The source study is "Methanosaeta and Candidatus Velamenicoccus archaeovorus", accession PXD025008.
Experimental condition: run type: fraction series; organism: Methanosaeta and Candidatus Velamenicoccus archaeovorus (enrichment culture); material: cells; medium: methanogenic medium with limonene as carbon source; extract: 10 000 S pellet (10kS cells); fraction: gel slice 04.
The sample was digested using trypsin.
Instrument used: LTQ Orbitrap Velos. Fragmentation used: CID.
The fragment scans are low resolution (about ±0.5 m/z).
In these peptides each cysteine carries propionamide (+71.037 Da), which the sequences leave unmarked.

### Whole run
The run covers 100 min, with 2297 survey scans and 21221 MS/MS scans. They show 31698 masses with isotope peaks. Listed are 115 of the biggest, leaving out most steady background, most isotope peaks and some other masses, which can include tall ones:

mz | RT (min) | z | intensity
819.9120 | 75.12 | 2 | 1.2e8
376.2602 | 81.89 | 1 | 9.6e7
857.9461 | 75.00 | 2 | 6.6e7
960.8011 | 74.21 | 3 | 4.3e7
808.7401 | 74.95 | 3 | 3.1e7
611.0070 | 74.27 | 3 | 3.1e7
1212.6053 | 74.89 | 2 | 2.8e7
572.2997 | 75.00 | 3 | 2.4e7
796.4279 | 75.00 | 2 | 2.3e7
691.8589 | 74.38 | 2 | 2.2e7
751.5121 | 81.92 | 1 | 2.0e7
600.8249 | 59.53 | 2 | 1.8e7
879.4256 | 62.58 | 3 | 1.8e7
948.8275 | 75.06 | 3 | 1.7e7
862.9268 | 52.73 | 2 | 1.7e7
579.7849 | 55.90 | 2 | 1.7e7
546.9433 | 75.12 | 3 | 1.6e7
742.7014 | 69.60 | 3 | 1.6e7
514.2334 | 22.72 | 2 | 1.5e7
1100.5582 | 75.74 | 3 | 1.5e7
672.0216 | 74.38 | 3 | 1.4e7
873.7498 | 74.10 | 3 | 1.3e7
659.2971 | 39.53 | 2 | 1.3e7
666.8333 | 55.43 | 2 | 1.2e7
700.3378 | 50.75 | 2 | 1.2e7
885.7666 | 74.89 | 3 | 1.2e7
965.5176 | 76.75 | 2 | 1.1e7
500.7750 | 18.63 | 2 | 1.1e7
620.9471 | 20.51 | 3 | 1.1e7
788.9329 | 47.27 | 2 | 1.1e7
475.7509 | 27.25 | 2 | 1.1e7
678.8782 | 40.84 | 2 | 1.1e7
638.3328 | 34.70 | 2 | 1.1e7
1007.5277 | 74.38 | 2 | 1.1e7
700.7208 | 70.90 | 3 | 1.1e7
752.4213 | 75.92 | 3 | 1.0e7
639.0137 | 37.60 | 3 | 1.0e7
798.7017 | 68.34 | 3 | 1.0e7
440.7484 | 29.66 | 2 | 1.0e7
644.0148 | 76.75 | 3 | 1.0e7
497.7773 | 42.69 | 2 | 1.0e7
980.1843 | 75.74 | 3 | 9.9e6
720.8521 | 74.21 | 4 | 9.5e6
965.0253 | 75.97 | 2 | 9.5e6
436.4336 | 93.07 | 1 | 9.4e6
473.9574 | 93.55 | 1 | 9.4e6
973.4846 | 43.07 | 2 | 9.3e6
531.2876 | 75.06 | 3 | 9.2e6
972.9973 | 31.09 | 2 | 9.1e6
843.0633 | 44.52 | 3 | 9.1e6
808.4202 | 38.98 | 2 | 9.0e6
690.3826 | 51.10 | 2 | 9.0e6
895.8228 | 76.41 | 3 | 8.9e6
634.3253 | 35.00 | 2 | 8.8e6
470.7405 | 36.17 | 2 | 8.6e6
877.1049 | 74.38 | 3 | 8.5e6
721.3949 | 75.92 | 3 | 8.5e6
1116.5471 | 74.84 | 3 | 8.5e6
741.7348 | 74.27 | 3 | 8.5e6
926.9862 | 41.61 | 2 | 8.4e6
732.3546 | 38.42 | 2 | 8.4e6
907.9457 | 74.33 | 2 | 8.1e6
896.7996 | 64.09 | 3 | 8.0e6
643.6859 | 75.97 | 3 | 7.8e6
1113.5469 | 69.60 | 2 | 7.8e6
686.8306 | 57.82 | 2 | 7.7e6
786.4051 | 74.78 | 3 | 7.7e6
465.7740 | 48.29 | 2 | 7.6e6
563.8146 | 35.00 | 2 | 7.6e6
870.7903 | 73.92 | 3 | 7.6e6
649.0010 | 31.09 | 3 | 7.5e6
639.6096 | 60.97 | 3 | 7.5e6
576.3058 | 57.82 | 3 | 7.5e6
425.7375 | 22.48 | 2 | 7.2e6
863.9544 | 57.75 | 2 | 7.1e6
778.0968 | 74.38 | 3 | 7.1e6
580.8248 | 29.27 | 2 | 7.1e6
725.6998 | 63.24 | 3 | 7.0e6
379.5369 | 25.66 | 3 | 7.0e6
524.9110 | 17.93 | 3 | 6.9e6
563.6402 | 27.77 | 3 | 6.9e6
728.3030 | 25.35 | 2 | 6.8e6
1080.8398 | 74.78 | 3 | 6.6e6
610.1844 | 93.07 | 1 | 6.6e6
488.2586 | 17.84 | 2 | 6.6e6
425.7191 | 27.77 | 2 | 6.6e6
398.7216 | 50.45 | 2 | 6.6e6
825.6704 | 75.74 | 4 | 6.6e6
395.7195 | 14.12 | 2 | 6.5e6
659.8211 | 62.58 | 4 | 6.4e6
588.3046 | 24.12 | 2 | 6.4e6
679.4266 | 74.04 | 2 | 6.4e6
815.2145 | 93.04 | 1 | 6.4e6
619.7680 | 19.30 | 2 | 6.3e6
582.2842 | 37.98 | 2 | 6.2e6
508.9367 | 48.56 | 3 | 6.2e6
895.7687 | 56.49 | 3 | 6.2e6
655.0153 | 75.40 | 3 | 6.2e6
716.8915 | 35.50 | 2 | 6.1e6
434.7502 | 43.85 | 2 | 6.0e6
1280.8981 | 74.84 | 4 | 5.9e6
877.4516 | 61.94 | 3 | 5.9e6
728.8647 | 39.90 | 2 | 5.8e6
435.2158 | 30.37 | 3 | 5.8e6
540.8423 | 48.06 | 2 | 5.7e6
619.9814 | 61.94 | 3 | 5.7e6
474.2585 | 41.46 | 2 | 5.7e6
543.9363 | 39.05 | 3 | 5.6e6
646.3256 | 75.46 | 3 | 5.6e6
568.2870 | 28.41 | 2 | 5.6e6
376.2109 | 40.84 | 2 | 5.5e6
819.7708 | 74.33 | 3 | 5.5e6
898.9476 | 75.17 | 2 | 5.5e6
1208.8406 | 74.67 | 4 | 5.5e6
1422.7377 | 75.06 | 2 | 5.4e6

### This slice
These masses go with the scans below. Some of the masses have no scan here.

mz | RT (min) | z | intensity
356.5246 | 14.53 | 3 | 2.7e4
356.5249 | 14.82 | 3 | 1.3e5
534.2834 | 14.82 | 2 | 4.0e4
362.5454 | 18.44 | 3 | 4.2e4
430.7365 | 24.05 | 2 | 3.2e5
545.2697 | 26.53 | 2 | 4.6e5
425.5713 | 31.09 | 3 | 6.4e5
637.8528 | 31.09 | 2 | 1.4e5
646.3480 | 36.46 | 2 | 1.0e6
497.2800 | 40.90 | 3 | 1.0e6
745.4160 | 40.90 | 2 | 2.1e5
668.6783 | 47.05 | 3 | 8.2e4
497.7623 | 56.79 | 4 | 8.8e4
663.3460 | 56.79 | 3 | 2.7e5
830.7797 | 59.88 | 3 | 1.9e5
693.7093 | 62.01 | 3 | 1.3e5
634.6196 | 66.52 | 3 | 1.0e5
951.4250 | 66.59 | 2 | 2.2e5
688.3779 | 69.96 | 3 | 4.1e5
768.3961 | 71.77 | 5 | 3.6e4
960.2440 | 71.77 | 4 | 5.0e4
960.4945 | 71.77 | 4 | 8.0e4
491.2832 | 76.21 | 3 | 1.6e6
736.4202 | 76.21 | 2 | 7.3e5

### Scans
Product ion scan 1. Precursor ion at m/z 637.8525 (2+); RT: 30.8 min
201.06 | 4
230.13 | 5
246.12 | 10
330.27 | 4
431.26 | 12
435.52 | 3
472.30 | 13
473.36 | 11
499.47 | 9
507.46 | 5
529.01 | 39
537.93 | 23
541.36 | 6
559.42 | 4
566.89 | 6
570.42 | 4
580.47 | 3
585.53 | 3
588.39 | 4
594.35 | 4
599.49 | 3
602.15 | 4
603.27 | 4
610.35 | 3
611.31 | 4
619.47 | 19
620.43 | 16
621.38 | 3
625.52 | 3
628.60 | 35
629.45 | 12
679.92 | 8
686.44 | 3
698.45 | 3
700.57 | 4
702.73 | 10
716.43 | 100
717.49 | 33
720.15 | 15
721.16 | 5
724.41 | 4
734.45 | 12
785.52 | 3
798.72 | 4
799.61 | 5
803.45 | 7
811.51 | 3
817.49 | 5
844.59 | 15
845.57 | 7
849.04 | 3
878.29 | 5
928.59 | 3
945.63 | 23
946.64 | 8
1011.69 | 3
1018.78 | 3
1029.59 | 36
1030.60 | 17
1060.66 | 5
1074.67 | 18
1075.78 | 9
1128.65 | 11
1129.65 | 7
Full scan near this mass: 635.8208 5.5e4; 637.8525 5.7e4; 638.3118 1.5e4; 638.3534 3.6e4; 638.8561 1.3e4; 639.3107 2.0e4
Ranked matches:
1) SIETKPFPEVK - almost certain, 99%
Peak identities:
mz,ion
201.06,b2
246.12,y2
330.27,b3
431.26,b4
472.30,y4
529.01,y9-H2O++
537.93,y9++
541.36,b5-H2O
559.42,b5
594.35,y10++
619.47,y5
628.60,parent-H2O++
698.45,y6-H2O
716.43,y6
717.49,y6 iso1
785.52,b7-H2O
803.45,b7
844.59,y7
845.57,y7 iso1
928.59,y8-NH3
945.63,y8
946.64,y8 iso1
1011.69,b9-H2O
1029.59,b9
1030.60,b9 iso1
1074.67,y9
1075.78,y9 iso1
1128.65,b10
1129.65,b10 iso1

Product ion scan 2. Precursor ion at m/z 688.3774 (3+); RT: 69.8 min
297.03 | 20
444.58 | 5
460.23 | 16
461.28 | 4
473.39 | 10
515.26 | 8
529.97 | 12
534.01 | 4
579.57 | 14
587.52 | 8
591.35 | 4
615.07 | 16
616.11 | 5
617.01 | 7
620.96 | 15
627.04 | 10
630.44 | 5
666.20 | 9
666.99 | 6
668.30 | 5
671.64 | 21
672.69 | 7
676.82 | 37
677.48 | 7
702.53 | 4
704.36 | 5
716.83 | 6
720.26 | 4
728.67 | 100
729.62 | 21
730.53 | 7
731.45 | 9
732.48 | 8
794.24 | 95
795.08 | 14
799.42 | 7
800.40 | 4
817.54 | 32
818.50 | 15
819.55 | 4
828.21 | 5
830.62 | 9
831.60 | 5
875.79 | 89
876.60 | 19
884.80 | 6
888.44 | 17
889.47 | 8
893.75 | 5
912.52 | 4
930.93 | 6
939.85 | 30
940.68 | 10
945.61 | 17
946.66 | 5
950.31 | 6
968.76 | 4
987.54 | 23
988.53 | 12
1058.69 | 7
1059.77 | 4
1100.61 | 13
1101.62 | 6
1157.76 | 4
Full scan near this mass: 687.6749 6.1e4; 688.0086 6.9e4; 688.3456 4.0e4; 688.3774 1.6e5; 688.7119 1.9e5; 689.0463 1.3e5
Ranked matches:
1) QGQYMNLAVLKDDLTLIK - almost certain, 99%
Peak identities:
mz,ion
297.03,b3-NH3
460.23,b4-NH3
461.28,b4-NH3 iso1
473.39,y8++
529.97,y9++ or y14+++
579.57,y10++
587.52,y5
615.07,y11++ or b11-H2O++
627.04,y16+++
671.64,y12++
702.53,y6
704.36,b6-H2O
728.67,y13++
794.24,y14++
799.42,y7-H2O
817.54,y7
818.50,y7 iso1
875.79,y15++
888.44,b8-H2O
889.47,b8-H2O iso1
939.85,y16++
945.61,y8
946.66,y8 iso1
987.54,b9-H2O
988.53,b9-H2O iso1
1058.69,y9
1059.77,y9 iso1
1100.61,b10-H2O
1101.62,b10-H2O iso1
1157.76,y10

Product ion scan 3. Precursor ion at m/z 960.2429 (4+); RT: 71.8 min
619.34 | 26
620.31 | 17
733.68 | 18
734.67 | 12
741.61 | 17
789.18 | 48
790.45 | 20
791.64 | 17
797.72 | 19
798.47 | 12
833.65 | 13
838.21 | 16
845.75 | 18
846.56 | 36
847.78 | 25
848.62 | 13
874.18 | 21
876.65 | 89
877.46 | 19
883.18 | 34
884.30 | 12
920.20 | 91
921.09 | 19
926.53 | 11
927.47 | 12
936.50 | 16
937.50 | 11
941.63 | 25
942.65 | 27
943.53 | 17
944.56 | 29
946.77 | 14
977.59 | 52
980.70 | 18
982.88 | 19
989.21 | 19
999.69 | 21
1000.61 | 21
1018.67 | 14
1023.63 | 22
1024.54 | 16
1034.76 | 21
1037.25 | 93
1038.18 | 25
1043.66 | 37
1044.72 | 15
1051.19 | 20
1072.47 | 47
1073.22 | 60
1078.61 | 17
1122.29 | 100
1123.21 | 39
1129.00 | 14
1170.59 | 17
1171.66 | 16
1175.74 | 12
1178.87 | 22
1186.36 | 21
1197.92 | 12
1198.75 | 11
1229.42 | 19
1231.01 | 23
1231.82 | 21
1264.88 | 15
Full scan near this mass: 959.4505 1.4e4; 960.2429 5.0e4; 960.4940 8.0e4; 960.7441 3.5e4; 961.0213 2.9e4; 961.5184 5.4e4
Ranked matches:
1) LVARDPDPASATDATLVAYASGLDGAQHCLVVDNIVK via the M+1 peak - highly likely, 90%
Peak identities:
mz,ion
741.61,b15++
876.65,y16++
883.18,b18++
920.20,y17++
1037.25,y19++
1043.66,b21++
1072.47,y20++ or b22++
1122.29,y21++
1178.87,y22++
1186.36,b24++
1229.42,y23++
1264.88,y24++

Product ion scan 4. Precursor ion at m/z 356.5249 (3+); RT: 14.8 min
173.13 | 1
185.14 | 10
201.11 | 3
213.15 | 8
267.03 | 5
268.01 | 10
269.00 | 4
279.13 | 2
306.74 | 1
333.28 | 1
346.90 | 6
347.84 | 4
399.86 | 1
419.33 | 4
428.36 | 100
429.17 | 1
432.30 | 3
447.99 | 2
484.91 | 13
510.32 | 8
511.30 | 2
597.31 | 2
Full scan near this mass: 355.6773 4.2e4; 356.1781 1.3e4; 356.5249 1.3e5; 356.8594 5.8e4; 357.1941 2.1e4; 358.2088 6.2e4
Ranked matches:
1) VLGSVADHGGR - highly likely, 85%
Peak identities:
mz,ion
185.14,a2
213.15,b2
267.03,y8+++
428.36,y9++
484.91,y10++

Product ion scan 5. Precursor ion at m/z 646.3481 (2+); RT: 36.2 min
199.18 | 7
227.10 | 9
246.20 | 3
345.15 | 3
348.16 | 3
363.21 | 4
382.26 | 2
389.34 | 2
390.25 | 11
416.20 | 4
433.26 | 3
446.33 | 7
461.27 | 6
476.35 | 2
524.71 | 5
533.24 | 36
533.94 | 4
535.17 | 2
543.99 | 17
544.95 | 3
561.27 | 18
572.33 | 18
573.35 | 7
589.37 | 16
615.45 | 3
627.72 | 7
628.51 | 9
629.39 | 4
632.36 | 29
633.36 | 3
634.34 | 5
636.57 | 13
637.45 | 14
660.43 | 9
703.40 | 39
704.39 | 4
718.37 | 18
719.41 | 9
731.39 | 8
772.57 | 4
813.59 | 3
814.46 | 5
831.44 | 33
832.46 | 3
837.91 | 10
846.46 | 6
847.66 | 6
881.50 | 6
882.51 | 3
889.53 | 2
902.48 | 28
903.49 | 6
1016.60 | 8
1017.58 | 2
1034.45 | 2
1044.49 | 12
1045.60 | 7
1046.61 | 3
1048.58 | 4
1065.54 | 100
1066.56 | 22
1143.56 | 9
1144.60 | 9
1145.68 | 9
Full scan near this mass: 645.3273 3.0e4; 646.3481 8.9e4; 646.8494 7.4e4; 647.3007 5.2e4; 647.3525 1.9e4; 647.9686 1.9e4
Ranked matches:
1) IIYAQAADGLEK - almost certain, 99%
Peak identities:
mz,ion
199.18,a2
227.10,b2
389.34,y3
390.25,b3
416.20,y8++
433.26,a4
446.33,y4
461.27,b4
533.24,y10++
561.27,y5
572.33,b5-NH3
573.35,b5-NH3 iso1
589.37,b5
632.36,y6
633.36,y6 iso1
637.45,parent-H2O++
660.43,b6
703.40,y7
704.39,y7 iso1
731.39,b7
814.46,y8-NH3
831.44,y8
832.46,y8 iso1
846.46,b8
902.48,y9
903.49,b9
1016.60,b10
1017.58,b10 iso1
1048.58,y10-NH3
1065.54,y10
1066.56,y10 iso1

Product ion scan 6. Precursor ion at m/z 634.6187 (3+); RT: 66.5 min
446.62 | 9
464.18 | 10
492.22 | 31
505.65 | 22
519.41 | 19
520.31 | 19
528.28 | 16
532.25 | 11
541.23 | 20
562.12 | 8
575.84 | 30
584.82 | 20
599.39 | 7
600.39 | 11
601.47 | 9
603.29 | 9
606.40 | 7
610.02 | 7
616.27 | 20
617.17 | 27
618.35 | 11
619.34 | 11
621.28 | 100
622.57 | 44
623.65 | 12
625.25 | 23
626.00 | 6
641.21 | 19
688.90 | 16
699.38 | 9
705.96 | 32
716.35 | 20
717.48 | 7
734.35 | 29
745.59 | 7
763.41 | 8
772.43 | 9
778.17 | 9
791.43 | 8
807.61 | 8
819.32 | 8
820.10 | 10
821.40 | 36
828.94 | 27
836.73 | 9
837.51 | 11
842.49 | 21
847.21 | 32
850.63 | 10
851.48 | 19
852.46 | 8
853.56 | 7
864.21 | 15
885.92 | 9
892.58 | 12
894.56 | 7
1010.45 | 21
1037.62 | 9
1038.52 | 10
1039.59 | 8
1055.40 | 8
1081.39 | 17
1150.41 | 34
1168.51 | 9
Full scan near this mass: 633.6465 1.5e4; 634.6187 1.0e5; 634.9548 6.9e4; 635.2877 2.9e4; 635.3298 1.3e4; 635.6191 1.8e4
Ranked matches:
1) LSEDSSDLYASLEDMAR - almost certain, 99%
Peak identities:
mz,ion
492.22,y4
505.65,b9++
528.28,y9++
532.25,b5
541.23,b10++
575.84,b11-H2O++ or y10-H2O++
584.82,y10++ or b11++
603.29,y5-H2O
619.34,b6
621.28,y5
641.21,b12++
705.96,b13++
716.35,y6-H2O or b7-H2O
734.35,y6
763.41,b14++
821.40,y7
828.94,b15++
851.48,y15++
1010.45,b9
1055.40,y9
1081.39,b10
1168.51,b11 or y10

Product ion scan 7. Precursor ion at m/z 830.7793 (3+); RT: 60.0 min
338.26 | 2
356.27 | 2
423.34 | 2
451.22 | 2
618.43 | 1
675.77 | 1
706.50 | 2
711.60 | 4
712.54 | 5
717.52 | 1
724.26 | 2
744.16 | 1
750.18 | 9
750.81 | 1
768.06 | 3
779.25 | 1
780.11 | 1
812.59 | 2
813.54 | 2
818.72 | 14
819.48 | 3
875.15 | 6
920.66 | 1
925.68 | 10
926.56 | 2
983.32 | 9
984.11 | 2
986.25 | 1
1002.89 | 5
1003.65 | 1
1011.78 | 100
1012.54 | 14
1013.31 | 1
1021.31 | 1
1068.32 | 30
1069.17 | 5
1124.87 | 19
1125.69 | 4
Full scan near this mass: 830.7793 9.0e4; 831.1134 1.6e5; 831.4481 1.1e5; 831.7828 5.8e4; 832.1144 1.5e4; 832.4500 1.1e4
Ranked matches:
1) EILIGDTITLADHPAQQPLPGYK - almost certain, 99%
Peak identities:
mz,ion
706.50,y20-H2O+++
711.60,y13++
712.54,y20+++
750.18,y21+++
768.06,y14++
818.72,y15++
875.15,y16++
925.68,y17++
983.32,y18++
1011.78,y19++
1068.32,y20++
1124.87,y21++

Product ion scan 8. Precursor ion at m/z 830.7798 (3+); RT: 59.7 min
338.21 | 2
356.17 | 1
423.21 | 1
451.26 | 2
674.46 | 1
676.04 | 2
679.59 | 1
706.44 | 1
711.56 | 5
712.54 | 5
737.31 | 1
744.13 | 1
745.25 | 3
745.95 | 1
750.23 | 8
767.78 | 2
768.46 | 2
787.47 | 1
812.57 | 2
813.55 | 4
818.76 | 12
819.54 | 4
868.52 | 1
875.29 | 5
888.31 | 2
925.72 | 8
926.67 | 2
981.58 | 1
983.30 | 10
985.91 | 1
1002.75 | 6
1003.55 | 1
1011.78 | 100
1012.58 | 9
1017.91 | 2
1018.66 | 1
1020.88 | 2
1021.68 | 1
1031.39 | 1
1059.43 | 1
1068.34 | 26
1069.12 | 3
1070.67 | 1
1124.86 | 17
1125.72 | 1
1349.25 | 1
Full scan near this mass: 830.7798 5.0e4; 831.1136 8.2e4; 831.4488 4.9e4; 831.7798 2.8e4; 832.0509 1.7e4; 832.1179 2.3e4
The same precursor as scan 7 and at about the same time. The peaks in common include scan 7's y15++, y16++, y17++, y18++, y19++, y20++, y21++ and y21+++.
Ranked matches:
1) EILIGDTITLADHPAQQPLPGYK - almost certain, 99%
Peak identities:
mz,ion
711.56,y13++
745.25,b14++
750.23,y21+++
767.78,y14++
818.76,y15++
875.29,y16++
925.72,y17++
983.30,y18++
1002.75,y19-H2O++
1011.78,y19++
1068.34,y20++
1124.86,y21++

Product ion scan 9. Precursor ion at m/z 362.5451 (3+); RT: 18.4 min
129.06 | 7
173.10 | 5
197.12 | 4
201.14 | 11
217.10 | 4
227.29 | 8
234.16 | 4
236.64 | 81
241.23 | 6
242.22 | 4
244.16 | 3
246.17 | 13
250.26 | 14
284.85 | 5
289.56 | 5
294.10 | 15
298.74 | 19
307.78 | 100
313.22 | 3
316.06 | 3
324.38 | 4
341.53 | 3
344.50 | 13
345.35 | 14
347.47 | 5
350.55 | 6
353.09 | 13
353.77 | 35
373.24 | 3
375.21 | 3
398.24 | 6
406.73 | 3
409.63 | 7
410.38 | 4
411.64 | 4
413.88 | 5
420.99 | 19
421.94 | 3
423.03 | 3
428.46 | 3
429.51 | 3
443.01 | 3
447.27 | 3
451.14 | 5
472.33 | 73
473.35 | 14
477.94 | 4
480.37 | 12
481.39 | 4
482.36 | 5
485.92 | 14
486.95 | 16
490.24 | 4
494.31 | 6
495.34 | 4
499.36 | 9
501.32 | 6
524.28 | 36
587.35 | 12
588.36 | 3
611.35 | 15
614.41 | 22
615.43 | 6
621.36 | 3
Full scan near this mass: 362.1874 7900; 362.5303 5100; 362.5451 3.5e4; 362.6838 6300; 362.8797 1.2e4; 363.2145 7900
Ranked matches:
1) LKGVTDPEVK - almost certain, 99%
Peak identities:
mz,ion
236.64,y4++
246.17,y2
250.26,b5++
294.10,y5++
298.74,b6-H2O++
307.78,b6++
375.21,y3
398.24,b4
420.99,b8++
472.33,y4
473.35,y4 iso1
486.95,y9++
499.36,b5
587.35,y5
588.36,y5 iso1
614.41,b6
615.43,b6 iso1

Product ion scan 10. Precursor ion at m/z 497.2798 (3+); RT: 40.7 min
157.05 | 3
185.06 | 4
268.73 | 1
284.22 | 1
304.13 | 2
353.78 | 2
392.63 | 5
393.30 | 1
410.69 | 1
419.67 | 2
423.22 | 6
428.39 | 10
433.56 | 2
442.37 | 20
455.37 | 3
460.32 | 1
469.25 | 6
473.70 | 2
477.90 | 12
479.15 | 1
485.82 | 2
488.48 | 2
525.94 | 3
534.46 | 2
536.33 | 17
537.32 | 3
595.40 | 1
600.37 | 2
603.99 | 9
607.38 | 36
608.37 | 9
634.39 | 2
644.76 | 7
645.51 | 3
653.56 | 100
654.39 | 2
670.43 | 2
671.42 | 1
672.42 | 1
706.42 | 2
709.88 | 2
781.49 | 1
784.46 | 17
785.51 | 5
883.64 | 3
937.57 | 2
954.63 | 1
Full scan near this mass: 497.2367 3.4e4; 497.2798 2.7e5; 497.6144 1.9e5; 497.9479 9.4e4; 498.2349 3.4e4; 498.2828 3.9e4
Ranked matches:
1) ALVKEENVALFEK - almost certain, 99%
Peak identities:
mz,ion
157.05,a2
185.06,b2
353.78,y6++
392.63,b7++
423.22,y3
442.37,b8++
477.90,b9++
536.33,y4
537.32,y4 iso1
603.99,y10++
607.38,y5
608.37,y5 iso1
653.56,y11++
670.43,b6
706.42,y6
784.46,b7
785.51,b7 iso1
883.64,b8

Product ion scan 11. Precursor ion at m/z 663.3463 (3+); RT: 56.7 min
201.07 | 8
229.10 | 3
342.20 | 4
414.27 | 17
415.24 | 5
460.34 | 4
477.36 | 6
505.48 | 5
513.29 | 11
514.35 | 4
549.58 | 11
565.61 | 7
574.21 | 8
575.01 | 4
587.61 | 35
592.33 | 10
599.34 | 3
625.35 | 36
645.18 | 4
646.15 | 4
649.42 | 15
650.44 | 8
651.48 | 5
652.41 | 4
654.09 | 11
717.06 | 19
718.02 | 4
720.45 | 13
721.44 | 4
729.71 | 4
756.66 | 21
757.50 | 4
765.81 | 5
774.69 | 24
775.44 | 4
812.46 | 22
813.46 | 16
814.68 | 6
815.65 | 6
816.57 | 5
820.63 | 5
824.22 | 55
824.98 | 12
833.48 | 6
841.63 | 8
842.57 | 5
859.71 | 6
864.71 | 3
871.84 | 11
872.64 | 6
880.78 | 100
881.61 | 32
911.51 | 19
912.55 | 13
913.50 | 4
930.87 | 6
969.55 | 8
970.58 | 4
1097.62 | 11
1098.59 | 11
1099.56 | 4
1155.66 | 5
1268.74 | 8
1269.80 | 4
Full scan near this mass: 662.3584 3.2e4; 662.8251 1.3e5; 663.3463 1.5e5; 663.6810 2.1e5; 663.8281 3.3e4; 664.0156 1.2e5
Ranked matches:
1) DILVDREQWLKDQMAK - almost certain, 99%
Peak identities:
mz,ion
201.07,a2 or y2-NH3
229.10,b2
342.20,b3
477.36,y4
574.21,y9++ or y5-H2O
587.61,y14+++
592.33,y5
625.35,y15+++
717.06,y11++
720.45,y6
721.44,y6 iso1
756.66,b12++
774.69,y12++
820.63,b13++
824.22,y13++
833.48,y7
841.63,b7
842.57,b7 iso1
871.84,y14-H2O++ or y14-NH3++
880.78,y14++
969.55,b8
970.58,b8 iso1
1155.66,b9
1268.74,b10
1269.80,b10 iso1

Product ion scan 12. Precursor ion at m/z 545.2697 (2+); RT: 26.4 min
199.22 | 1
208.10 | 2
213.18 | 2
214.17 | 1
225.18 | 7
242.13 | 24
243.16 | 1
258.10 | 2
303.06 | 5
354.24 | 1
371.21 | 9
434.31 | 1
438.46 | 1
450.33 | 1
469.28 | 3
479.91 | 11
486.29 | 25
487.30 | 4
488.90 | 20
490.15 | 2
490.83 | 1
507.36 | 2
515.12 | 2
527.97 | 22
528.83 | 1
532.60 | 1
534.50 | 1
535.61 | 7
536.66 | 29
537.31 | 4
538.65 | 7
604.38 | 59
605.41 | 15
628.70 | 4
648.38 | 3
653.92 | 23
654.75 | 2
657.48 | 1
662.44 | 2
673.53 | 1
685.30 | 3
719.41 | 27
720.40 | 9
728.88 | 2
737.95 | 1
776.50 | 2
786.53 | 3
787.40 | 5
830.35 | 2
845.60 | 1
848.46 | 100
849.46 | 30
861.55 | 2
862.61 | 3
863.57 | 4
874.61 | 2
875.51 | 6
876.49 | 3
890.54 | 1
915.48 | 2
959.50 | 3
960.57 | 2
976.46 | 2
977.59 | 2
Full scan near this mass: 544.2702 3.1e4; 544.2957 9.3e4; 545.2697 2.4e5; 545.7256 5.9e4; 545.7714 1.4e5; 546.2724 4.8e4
Ranked matches:
1) IQEDPGFGAR - almost certain, 99%
Peak identities:
mz,ion
225.18,b2-NH3
242.13,b2
371.21,b3
469.28,b4-NH3
479.91,y9-H2O++
486.29,b4
487.30,b4 iso1
488.90,y9++
507.36,y5
604.38,y6
605.41,y6 iso1
719.41,y7
720.40,y7 iso1
787.40,b7
830.35,y8-H2O
848.46,y8
849.46,y8 iso1
959.50,y9-NH3
960.57,y9-NH3 iso1

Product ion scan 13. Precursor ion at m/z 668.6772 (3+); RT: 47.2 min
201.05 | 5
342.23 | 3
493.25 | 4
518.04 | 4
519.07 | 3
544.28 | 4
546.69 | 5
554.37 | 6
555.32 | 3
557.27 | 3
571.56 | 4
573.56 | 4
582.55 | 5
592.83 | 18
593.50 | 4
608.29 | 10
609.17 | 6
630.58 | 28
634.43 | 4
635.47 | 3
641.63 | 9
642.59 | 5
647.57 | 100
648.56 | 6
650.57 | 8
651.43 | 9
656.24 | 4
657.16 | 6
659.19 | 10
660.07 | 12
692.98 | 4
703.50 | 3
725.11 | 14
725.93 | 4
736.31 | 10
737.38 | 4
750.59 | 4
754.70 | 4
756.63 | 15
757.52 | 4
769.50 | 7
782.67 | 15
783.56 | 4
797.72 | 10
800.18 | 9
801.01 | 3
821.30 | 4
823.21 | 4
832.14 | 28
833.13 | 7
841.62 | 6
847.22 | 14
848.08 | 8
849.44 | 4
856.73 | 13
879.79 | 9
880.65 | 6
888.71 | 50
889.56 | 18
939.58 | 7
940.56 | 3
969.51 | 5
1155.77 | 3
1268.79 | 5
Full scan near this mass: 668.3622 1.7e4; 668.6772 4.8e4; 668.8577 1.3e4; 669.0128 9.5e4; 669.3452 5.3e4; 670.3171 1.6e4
Against scan 11, the neutral mass is about 15.99 Da heavier. Shared peaks include scan 11's b3, b7, b8, b9, b10 and b12++. Moved by the same mass, divided by the ion's charge: scan 11's y4 to 493.25, y5 to 608.29, y6 to 736.31, y7 to 849.44, y11++ to 725.11.
Ranked matches:
1) DILVDREQWLKDQM[Oxidation]AK - almost certain, 99%
Peak identities:
mz,ion
342.23,b3
493.25,y4
582.55,y9++
592.83,y14+++
608.29,y5
630.58,y15+++
725.11,y11++
736.31,y6
737.38,y6 iso1
756.63,b12++
782.67,y12++
832.14,y13++
841.62,b7
849.44,y7
879.79,y14-H2O++ or y14-NH3++
888.71,y14++
969.51,b8
1155.77,b9
1268.79,b10

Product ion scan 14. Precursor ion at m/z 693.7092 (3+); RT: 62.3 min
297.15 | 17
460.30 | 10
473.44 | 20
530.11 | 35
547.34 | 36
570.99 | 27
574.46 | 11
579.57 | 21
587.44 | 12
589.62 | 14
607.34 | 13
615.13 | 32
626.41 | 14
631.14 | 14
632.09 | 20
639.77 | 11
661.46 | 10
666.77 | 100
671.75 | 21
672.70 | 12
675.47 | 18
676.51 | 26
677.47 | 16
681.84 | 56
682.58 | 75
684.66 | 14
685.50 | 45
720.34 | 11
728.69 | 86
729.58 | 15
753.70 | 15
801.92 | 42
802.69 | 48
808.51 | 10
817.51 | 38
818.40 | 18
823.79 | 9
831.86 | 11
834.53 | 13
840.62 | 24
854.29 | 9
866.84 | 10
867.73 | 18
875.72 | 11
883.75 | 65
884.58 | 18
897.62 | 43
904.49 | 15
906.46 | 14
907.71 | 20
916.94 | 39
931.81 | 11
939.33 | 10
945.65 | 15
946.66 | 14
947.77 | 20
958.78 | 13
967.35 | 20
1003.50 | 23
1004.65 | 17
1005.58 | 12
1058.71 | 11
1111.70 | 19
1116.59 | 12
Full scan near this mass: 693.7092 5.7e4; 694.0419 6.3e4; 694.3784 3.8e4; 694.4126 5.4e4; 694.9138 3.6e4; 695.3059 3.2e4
Against scan 2, this peptide measures about 16.00 Da heavier. Shared peaks include that scan's y5, y7, y8, y8++, y9, y10++, y12++ and y13++. Moved by the same mass, divided by the ion's charge: scan 2's y14++ to 801.92, y15++ to 883.75, y16++ to 947.77.
Ranked matches:
1) QGQYM[Oxidation]NLAVLKDDLTLIK - almost certain, 99%
Peak identities:
mz,ion
297.15,b3-NH3
473.44,y8++
530.11,y9++
579.57,y10++
587.44,y5
589.62,y15+++
615.13,y11++
632.09,b11++ or y16+++
671.75,y12++
728.69,y13++
801.92,y14++
817.51,y7
818.40,y7 iso1
854.29,b15++
883.75,y15++
904.49,b8-H2O
945.65,y8
947.77,y16++
967.35,b17++ or y17-H2O++
1058.71,y9

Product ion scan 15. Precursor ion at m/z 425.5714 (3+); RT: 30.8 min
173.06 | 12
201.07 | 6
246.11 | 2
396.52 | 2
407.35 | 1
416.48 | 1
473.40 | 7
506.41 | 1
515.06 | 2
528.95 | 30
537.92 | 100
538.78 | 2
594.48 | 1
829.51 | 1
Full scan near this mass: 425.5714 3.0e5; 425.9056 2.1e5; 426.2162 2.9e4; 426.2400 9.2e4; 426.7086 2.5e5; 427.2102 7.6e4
The same neutral mass as scan 1, at another charge and at about the same time. Recurring here: scan 1's b2, y2 and y9++.
Ranked matches:
1) SIETKPFPEVK - highly likely, 90%
Peak identities:
mz,ion
173.06,a2
201.07,b2
246.11,y2
396.52,y10+++
473.40,y8++
528.95,y9-H2O++
537.92,y9++

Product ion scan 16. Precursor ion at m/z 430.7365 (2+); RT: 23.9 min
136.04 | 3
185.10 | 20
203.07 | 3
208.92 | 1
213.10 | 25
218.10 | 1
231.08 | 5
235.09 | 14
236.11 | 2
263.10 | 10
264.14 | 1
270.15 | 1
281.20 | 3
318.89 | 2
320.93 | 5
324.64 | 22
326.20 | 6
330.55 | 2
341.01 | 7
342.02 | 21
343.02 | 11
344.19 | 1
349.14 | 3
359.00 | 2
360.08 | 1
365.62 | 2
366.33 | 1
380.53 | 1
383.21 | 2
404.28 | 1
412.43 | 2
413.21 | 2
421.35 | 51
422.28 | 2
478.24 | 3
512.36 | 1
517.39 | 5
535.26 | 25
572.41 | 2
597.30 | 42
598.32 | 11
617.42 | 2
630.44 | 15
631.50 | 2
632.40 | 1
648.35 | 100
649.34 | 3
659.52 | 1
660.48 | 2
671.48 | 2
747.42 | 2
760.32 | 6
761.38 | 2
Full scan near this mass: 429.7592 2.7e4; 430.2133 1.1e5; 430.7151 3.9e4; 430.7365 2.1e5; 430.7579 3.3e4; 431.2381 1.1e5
Ranked matches:
1) IVIGECR - almost certain, 99%
Peak identities:
mz,ion
185.10,a2
213.10,b2
324.64,y5++
326.20,b3
349.14,y2
383.21,b4
421.35,parent-H2O++
478.24,y3
512.36,b5
535.26,y4
648.35,y5
649.34,y5 iso1

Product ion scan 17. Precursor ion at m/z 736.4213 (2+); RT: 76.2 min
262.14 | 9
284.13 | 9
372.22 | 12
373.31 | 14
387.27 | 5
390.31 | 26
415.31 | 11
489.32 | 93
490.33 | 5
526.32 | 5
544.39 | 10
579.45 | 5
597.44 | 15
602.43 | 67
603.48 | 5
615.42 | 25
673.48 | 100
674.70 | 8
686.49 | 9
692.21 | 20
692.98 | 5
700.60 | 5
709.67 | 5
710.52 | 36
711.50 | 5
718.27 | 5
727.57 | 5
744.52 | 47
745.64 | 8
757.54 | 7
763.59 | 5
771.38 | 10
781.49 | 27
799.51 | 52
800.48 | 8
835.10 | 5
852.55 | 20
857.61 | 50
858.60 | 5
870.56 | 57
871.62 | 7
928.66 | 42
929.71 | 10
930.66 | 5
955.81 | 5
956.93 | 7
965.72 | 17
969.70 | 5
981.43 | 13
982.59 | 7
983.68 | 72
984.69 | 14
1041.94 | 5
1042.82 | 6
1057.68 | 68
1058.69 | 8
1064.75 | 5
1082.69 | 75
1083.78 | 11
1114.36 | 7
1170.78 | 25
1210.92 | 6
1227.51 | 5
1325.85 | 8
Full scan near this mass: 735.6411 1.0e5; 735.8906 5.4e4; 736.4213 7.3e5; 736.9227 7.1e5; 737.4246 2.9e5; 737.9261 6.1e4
Ranked matches:
1) TSLIEAIAALVQDK - almost certain, 99%
Peak identities:
mz,ion
262.14,y2
284.13,b3-H2O
372.22,y3-H2O
387.27,a4
390.31,y3
415.31,b4
489.32,y4
490.33,y4 iso1
526.32,b5-H2O
544.39,b5
597.44,b6-H2O
602.43,y5
603.48,y5 iso1
615.42,b6
673.48,y6
700.60,a7
710.52,b7-H2O
744.52,y7
745.64,y7 iso1
781.49,b8-H2O
799.51,b8
800.48,b8 iso1
852.55,b9-H2O
857.61,y8
858.60,y8 iso1
870.56,b9
871.62,b9 iso1
928.66,y9
929.71,y9 iso1
965.72,b10-H2O
983.68,b10
984.69,b10 iso1
1057.68,y10
1058.69,y10 iso1
1064.75,b11-H2O
1082.69,b11
1083.78,b11 iso1
1170.78,y11
1210.92,b12
1325.85,b13

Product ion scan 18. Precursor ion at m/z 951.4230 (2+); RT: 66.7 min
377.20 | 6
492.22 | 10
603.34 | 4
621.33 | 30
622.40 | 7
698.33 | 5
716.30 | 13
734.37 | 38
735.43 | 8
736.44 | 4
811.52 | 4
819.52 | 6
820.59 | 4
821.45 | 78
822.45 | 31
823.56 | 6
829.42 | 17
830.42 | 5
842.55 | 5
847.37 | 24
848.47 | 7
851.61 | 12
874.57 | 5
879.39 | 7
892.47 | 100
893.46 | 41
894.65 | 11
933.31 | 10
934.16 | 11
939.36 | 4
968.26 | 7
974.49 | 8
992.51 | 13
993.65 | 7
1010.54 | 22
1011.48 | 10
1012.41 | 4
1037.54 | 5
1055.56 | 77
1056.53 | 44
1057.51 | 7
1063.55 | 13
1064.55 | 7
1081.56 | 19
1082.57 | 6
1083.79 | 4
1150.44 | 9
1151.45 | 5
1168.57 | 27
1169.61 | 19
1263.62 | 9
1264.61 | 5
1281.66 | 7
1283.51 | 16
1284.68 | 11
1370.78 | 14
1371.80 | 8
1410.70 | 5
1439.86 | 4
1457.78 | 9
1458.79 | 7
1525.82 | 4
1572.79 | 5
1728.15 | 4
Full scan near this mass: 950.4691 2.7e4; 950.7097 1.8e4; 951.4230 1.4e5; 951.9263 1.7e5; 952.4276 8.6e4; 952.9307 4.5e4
Same neutral mass as scan 6, at another charge and at about the same time. Shared peaks include scan 6's b9, b10, y4, y5, y7, y9 and y15++.
Ranked matches:
1) LSEDSSDLYASLEDMAR - almost certain, 99%
Peak identities:
mz,ion
377.20,y3
492.22,y4
603.34,y5-H2O
621.33,y5
622.40,y5 iso1
716.30,b7-H2O
734.37,y6 or b7
819.52,a8
821.45,y7
822.45,y7 iso1
829.42,b8-H2O
842.55,y15-H2O++
847.37,b8
848.47,b8 iso1
851.61,y15++
874.57,y8-H2O
892.47,y8
893.46,y8 iso1
992.51,b9-H2O
993.65,b9-H2O iso1
1010.54,b9
1011.48,b9 iso1
1037.54,y9-H2O
1055.56,y9
1056.53,y9 iso1
1063.55,b10-H2O
1081.56,b10
1082.57,b10 iso1
1168.57,b11 or y10
1263.62,b12-H2O
1264.61,b12-H2O iso1
1281.66,b12
1283.51,y11
1284.68,y11 iso1
1370.78,y12
1371.80,y12 iso1
1410.70,b13
1457.78,y13
1458.79,y13 iso1
1525.82,b14
1572.79,y14

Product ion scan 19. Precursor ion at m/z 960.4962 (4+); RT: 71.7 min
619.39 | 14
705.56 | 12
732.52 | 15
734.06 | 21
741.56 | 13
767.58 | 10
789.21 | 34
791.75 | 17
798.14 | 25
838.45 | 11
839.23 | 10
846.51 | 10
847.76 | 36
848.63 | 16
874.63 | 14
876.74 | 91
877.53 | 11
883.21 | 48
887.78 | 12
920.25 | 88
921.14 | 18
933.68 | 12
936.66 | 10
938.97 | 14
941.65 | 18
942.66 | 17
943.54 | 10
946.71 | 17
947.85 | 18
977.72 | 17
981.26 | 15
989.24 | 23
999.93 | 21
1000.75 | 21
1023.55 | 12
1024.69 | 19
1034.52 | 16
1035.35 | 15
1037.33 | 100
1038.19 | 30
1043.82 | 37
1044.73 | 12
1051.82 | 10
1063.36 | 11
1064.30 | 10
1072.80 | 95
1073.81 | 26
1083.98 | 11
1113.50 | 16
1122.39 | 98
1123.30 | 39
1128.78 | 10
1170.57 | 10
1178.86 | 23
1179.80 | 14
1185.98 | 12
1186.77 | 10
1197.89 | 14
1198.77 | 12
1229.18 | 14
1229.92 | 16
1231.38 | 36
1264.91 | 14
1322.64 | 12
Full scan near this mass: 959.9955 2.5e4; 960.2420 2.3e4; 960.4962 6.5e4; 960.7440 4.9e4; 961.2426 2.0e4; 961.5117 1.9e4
Ranked matches:
1) LVARDPDPASATDATLVAYASGLDGAQHCLVVDNIVK via the M+2 peak - highly likely, 90%
2) LVARDPDPASATDATLVAYASGLDGAQHCLVVDN[Deamidated]IVK via the M+1 peak - less likely, 5%
Peak identities, assuming the first:
mz,ion
705.56,y12++
734.06,y13++
741.56,b15++
798.14,b16++
846.51,b8-H2O
847.76,b17++ or y15++
876.74,y16++
883.21,b18++
920.25,y17++
999.93,b20++
1037.33,y19++
1043.82,b21++
1072.80,y20++
1122.39,y21++ or b33+++
1128.78,b23++
1178.86,y22++
1229.18,y23++
1231.38,b36+++
1264.91,y24++

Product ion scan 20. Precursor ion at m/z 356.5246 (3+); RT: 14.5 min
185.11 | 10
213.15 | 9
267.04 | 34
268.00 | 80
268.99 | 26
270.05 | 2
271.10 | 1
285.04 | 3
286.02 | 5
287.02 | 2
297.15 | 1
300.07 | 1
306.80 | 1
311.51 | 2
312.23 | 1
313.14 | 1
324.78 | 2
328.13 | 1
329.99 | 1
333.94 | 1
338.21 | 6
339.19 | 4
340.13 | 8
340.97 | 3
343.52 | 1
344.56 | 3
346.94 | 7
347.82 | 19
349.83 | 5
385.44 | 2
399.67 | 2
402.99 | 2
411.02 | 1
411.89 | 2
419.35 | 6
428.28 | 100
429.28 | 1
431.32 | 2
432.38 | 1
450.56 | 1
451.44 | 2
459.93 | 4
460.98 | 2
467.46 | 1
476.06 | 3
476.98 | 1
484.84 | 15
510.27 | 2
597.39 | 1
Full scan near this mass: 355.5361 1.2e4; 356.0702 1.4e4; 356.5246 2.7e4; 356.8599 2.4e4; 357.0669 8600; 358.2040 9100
The same precursor as scan 4 and at about the same time. Shared peaks include that scan's b2, y8+++, y9++ and y10++.
Ranked matches:
1) VLGSVADHGGR - more likely than not, 70%
Peak identities:
mz,ion
185.11,a2
213.15,b2
267.04,y8+++
428.28,y9++
484.84,y10++

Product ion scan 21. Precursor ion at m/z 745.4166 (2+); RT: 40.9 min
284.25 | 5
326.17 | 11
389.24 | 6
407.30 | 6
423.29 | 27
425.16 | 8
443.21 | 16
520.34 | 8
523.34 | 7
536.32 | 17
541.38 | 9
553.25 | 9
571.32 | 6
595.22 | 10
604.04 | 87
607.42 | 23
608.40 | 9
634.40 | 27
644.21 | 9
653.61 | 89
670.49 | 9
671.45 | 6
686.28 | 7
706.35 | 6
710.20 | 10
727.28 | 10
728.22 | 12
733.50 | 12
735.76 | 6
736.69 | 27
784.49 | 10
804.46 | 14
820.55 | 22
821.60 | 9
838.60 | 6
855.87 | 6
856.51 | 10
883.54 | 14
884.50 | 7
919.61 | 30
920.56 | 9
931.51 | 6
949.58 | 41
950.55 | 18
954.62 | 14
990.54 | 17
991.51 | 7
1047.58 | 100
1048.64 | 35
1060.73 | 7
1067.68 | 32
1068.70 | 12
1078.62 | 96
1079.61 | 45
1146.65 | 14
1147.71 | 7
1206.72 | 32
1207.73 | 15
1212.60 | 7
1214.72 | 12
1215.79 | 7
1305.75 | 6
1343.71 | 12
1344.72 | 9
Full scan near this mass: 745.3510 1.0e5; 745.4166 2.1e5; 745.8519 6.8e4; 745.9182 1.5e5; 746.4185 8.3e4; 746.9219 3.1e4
The same neutral mass as scan 10, at another charge and at about the same time. The peaks in common include scan 10's b7, b8, y3, y4, y5, y6, y10++ and y11++.
Ranked matches:
1) ALVKEENVALFEK - almost certain, 99%
Peak identities:
mz,ion
284.25,b3
423.29,y3
523.34,b5-H2O
536.32,y4
541.38,b5
604.04,y10++
607.42,y5
608.40,y5 iso1
653.61,y11++
670.49,b6
706.35,y6
710.20,y12++
736.69,parent-H2O++
784.49,b7
820.55,y7
821.60,y7 iso1
883.54,b8
884.50,b8 iso1
931.51,y8-H2O
949.58,y8
950.55,y8 iso1
954.62,b9
1060.73,y9-H2O
1067.68,b10
1068.70,b10 iso1
1078.62,y9
1079.61,y9 iso1
1206.72,y10
1207.73,y10 iso1
1214.72,b11
1215.79,b11 iso1
1305.75,y11
1343.71,b12
1344.72,b12 iso1

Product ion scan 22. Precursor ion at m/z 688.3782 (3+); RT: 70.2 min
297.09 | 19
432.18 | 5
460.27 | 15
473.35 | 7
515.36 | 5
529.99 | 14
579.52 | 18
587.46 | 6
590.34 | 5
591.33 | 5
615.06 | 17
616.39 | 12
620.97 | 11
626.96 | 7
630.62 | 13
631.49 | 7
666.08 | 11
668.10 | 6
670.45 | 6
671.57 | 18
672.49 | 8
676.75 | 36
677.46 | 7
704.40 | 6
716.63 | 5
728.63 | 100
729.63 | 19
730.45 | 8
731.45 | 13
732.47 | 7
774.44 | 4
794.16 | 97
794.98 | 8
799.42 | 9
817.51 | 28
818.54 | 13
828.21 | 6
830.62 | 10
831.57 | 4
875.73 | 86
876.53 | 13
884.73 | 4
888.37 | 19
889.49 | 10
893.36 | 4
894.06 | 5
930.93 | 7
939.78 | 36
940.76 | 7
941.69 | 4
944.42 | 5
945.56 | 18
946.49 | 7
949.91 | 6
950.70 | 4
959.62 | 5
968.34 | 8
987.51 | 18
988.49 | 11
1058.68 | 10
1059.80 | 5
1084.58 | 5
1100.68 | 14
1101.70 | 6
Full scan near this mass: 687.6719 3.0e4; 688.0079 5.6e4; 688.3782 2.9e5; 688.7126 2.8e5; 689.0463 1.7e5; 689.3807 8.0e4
The same precursor as scan 2 and at about the same time. Recurring here: that scan's y8, y9, y10++, y12++, y13++, y14++, y15++ and y16++.
Ranked matches:
1) QGQYMNLAVLKDDLTLIK - almost certain, 99%
Peak identities:
mz,ion
297.09,b3-NH3
460.27,b4-NH3
529.99,y9++ or y14+++
579.52,y10++
587.46,y5
615.06,y11++ or b11-H2O++
671.57,y12++
728.63,y13++
794.16,y14++
799.42,y7-H2O
817.51,y7
818.54,y7 iso1
875.73,y15++
888.37,b8-H2O
889.49,b8-H2O iso1
939.78,y16++
945.56,y8
946.49,y8 iso1
987.51,b9-H2O
988.49,b9-H2O iso1
1058.68,y9
1059.80,y9 iso1

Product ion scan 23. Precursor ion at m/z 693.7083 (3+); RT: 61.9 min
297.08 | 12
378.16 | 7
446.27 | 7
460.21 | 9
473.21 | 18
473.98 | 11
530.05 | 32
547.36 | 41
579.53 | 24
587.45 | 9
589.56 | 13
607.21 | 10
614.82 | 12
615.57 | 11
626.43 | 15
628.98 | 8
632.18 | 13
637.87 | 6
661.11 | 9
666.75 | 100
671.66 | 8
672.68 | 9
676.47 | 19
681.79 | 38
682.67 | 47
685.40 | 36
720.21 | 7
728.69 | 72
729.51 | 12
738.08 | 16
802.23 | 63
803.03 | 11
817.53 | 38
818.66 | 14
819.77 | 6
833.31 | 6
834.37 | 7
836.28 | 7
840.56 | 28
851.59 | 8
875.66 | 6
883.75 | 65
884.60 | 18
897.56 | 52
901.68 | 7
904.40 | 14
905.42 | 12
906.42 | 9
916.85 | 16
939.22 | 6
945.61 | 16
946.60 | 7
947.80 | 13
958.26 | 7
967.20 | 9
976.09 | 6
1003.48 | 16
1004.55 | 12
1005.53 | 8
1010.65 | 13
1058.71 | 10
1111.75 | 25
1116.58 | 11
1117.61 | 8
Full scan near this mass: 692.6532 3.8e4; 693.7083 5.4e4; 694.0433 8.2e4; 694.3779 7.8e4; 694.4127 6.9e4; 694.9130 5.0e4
Same precursor as scan 14 and at about the same time. Recurring here: that scan's y10++, y11++, y12++, y13++, y14++, y15++, y15+++ and y16++.
Ranked matches:
1) QGQYM[Oxidation]NLAVLKDDLTLIK - almost certain, 99%
Peak identities:
mz,ion
297.08,b3-NH3
460.21,b4-NH3
530.05,y9++
579.53,y10++
587.45,y5
589.56,y15+++
607.21,b5-NH3
614.82,y11++
632.18,b11++ or y16+++
671.66,y12++
728.69,y13++
738.08,b13-H2O++ or b6
802.23,y14++
817.53,y7
818.66,y7 iso1
833.31,b7-H2O
834.37,b7-NH3
851.59,b7
883.75,y15++
901.68,b16-H2O++
904.40,b8-H2O
945.61,y8
946.60,y8 iso1
947.80,y16++
958.26,b17-H2O++
967.20,b17++ or y17-H2O++
976.09,y17++
1003.48,b9-H2O
1004.55,b9-H2O iso1
1058.71,y9
1116.58,b10-H2O
1117.61,b10-H2O iso1

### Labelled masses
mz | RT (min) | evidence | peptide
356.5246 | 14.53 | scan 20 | VLGSVADHGGR (uncertain)
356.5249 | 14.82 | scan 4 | VLGSVADHGGR
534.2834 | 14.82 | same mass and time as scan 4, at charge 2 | VLGSVADHGGR
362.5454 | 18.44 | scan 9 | LKGVTDPEVK
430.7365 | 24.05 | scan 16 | IVIGECR
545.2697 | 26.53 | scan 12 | IQEDPGFGAR
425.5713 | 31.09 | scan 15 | SIETKPFPEVK
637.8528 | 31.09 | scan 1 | SIETKPFPEVK
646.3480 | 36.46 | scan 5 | IIYAQAADGLEK
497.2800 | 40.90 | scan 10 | ALVKEENVALFEK
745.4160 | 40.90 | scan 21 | ALVKEENVALFEK
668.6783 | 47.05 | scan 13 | DILVDREQWLKDQM[Oxidation]AK
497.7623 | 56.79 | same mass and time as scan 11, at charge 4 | DILVDREQWLKDQMAK
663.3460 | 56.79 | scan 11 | DILVDREQWLKDQMAK
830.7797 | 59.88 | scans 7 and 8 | EILIGDTITLADHPAQQPLPGYK
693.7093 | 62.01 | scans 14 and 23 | QGQYM[Oxidation]NLAVLKDDLTLIK
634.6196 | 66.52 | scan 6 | LSEDSSDLYASLEDMAR
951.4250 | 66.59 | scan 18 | LSEDSSDLYASLEDMAR
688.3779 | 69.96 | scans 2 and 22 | QGQYMNLAVLKDDLTLIK
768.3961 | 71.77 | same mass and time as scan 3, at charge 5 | LVARDPDPASATDATLVAYASGLDGAQHCLVVDNIVK via the M+1 peak
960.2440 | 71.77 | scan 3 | LVARDPDPASATDATLVAYASGLDGAQHCLVVDNIVK via the M+1 peak
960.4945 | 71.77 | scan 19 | LVARDPDPASATDATLVAYASGLDGAQHCLVVDNIVK via the M+2 peak
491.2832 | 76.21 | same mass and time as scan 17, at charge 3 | TSLIEAIAALVQDK
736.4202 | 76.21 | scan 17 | TSLIEAIAALVQDK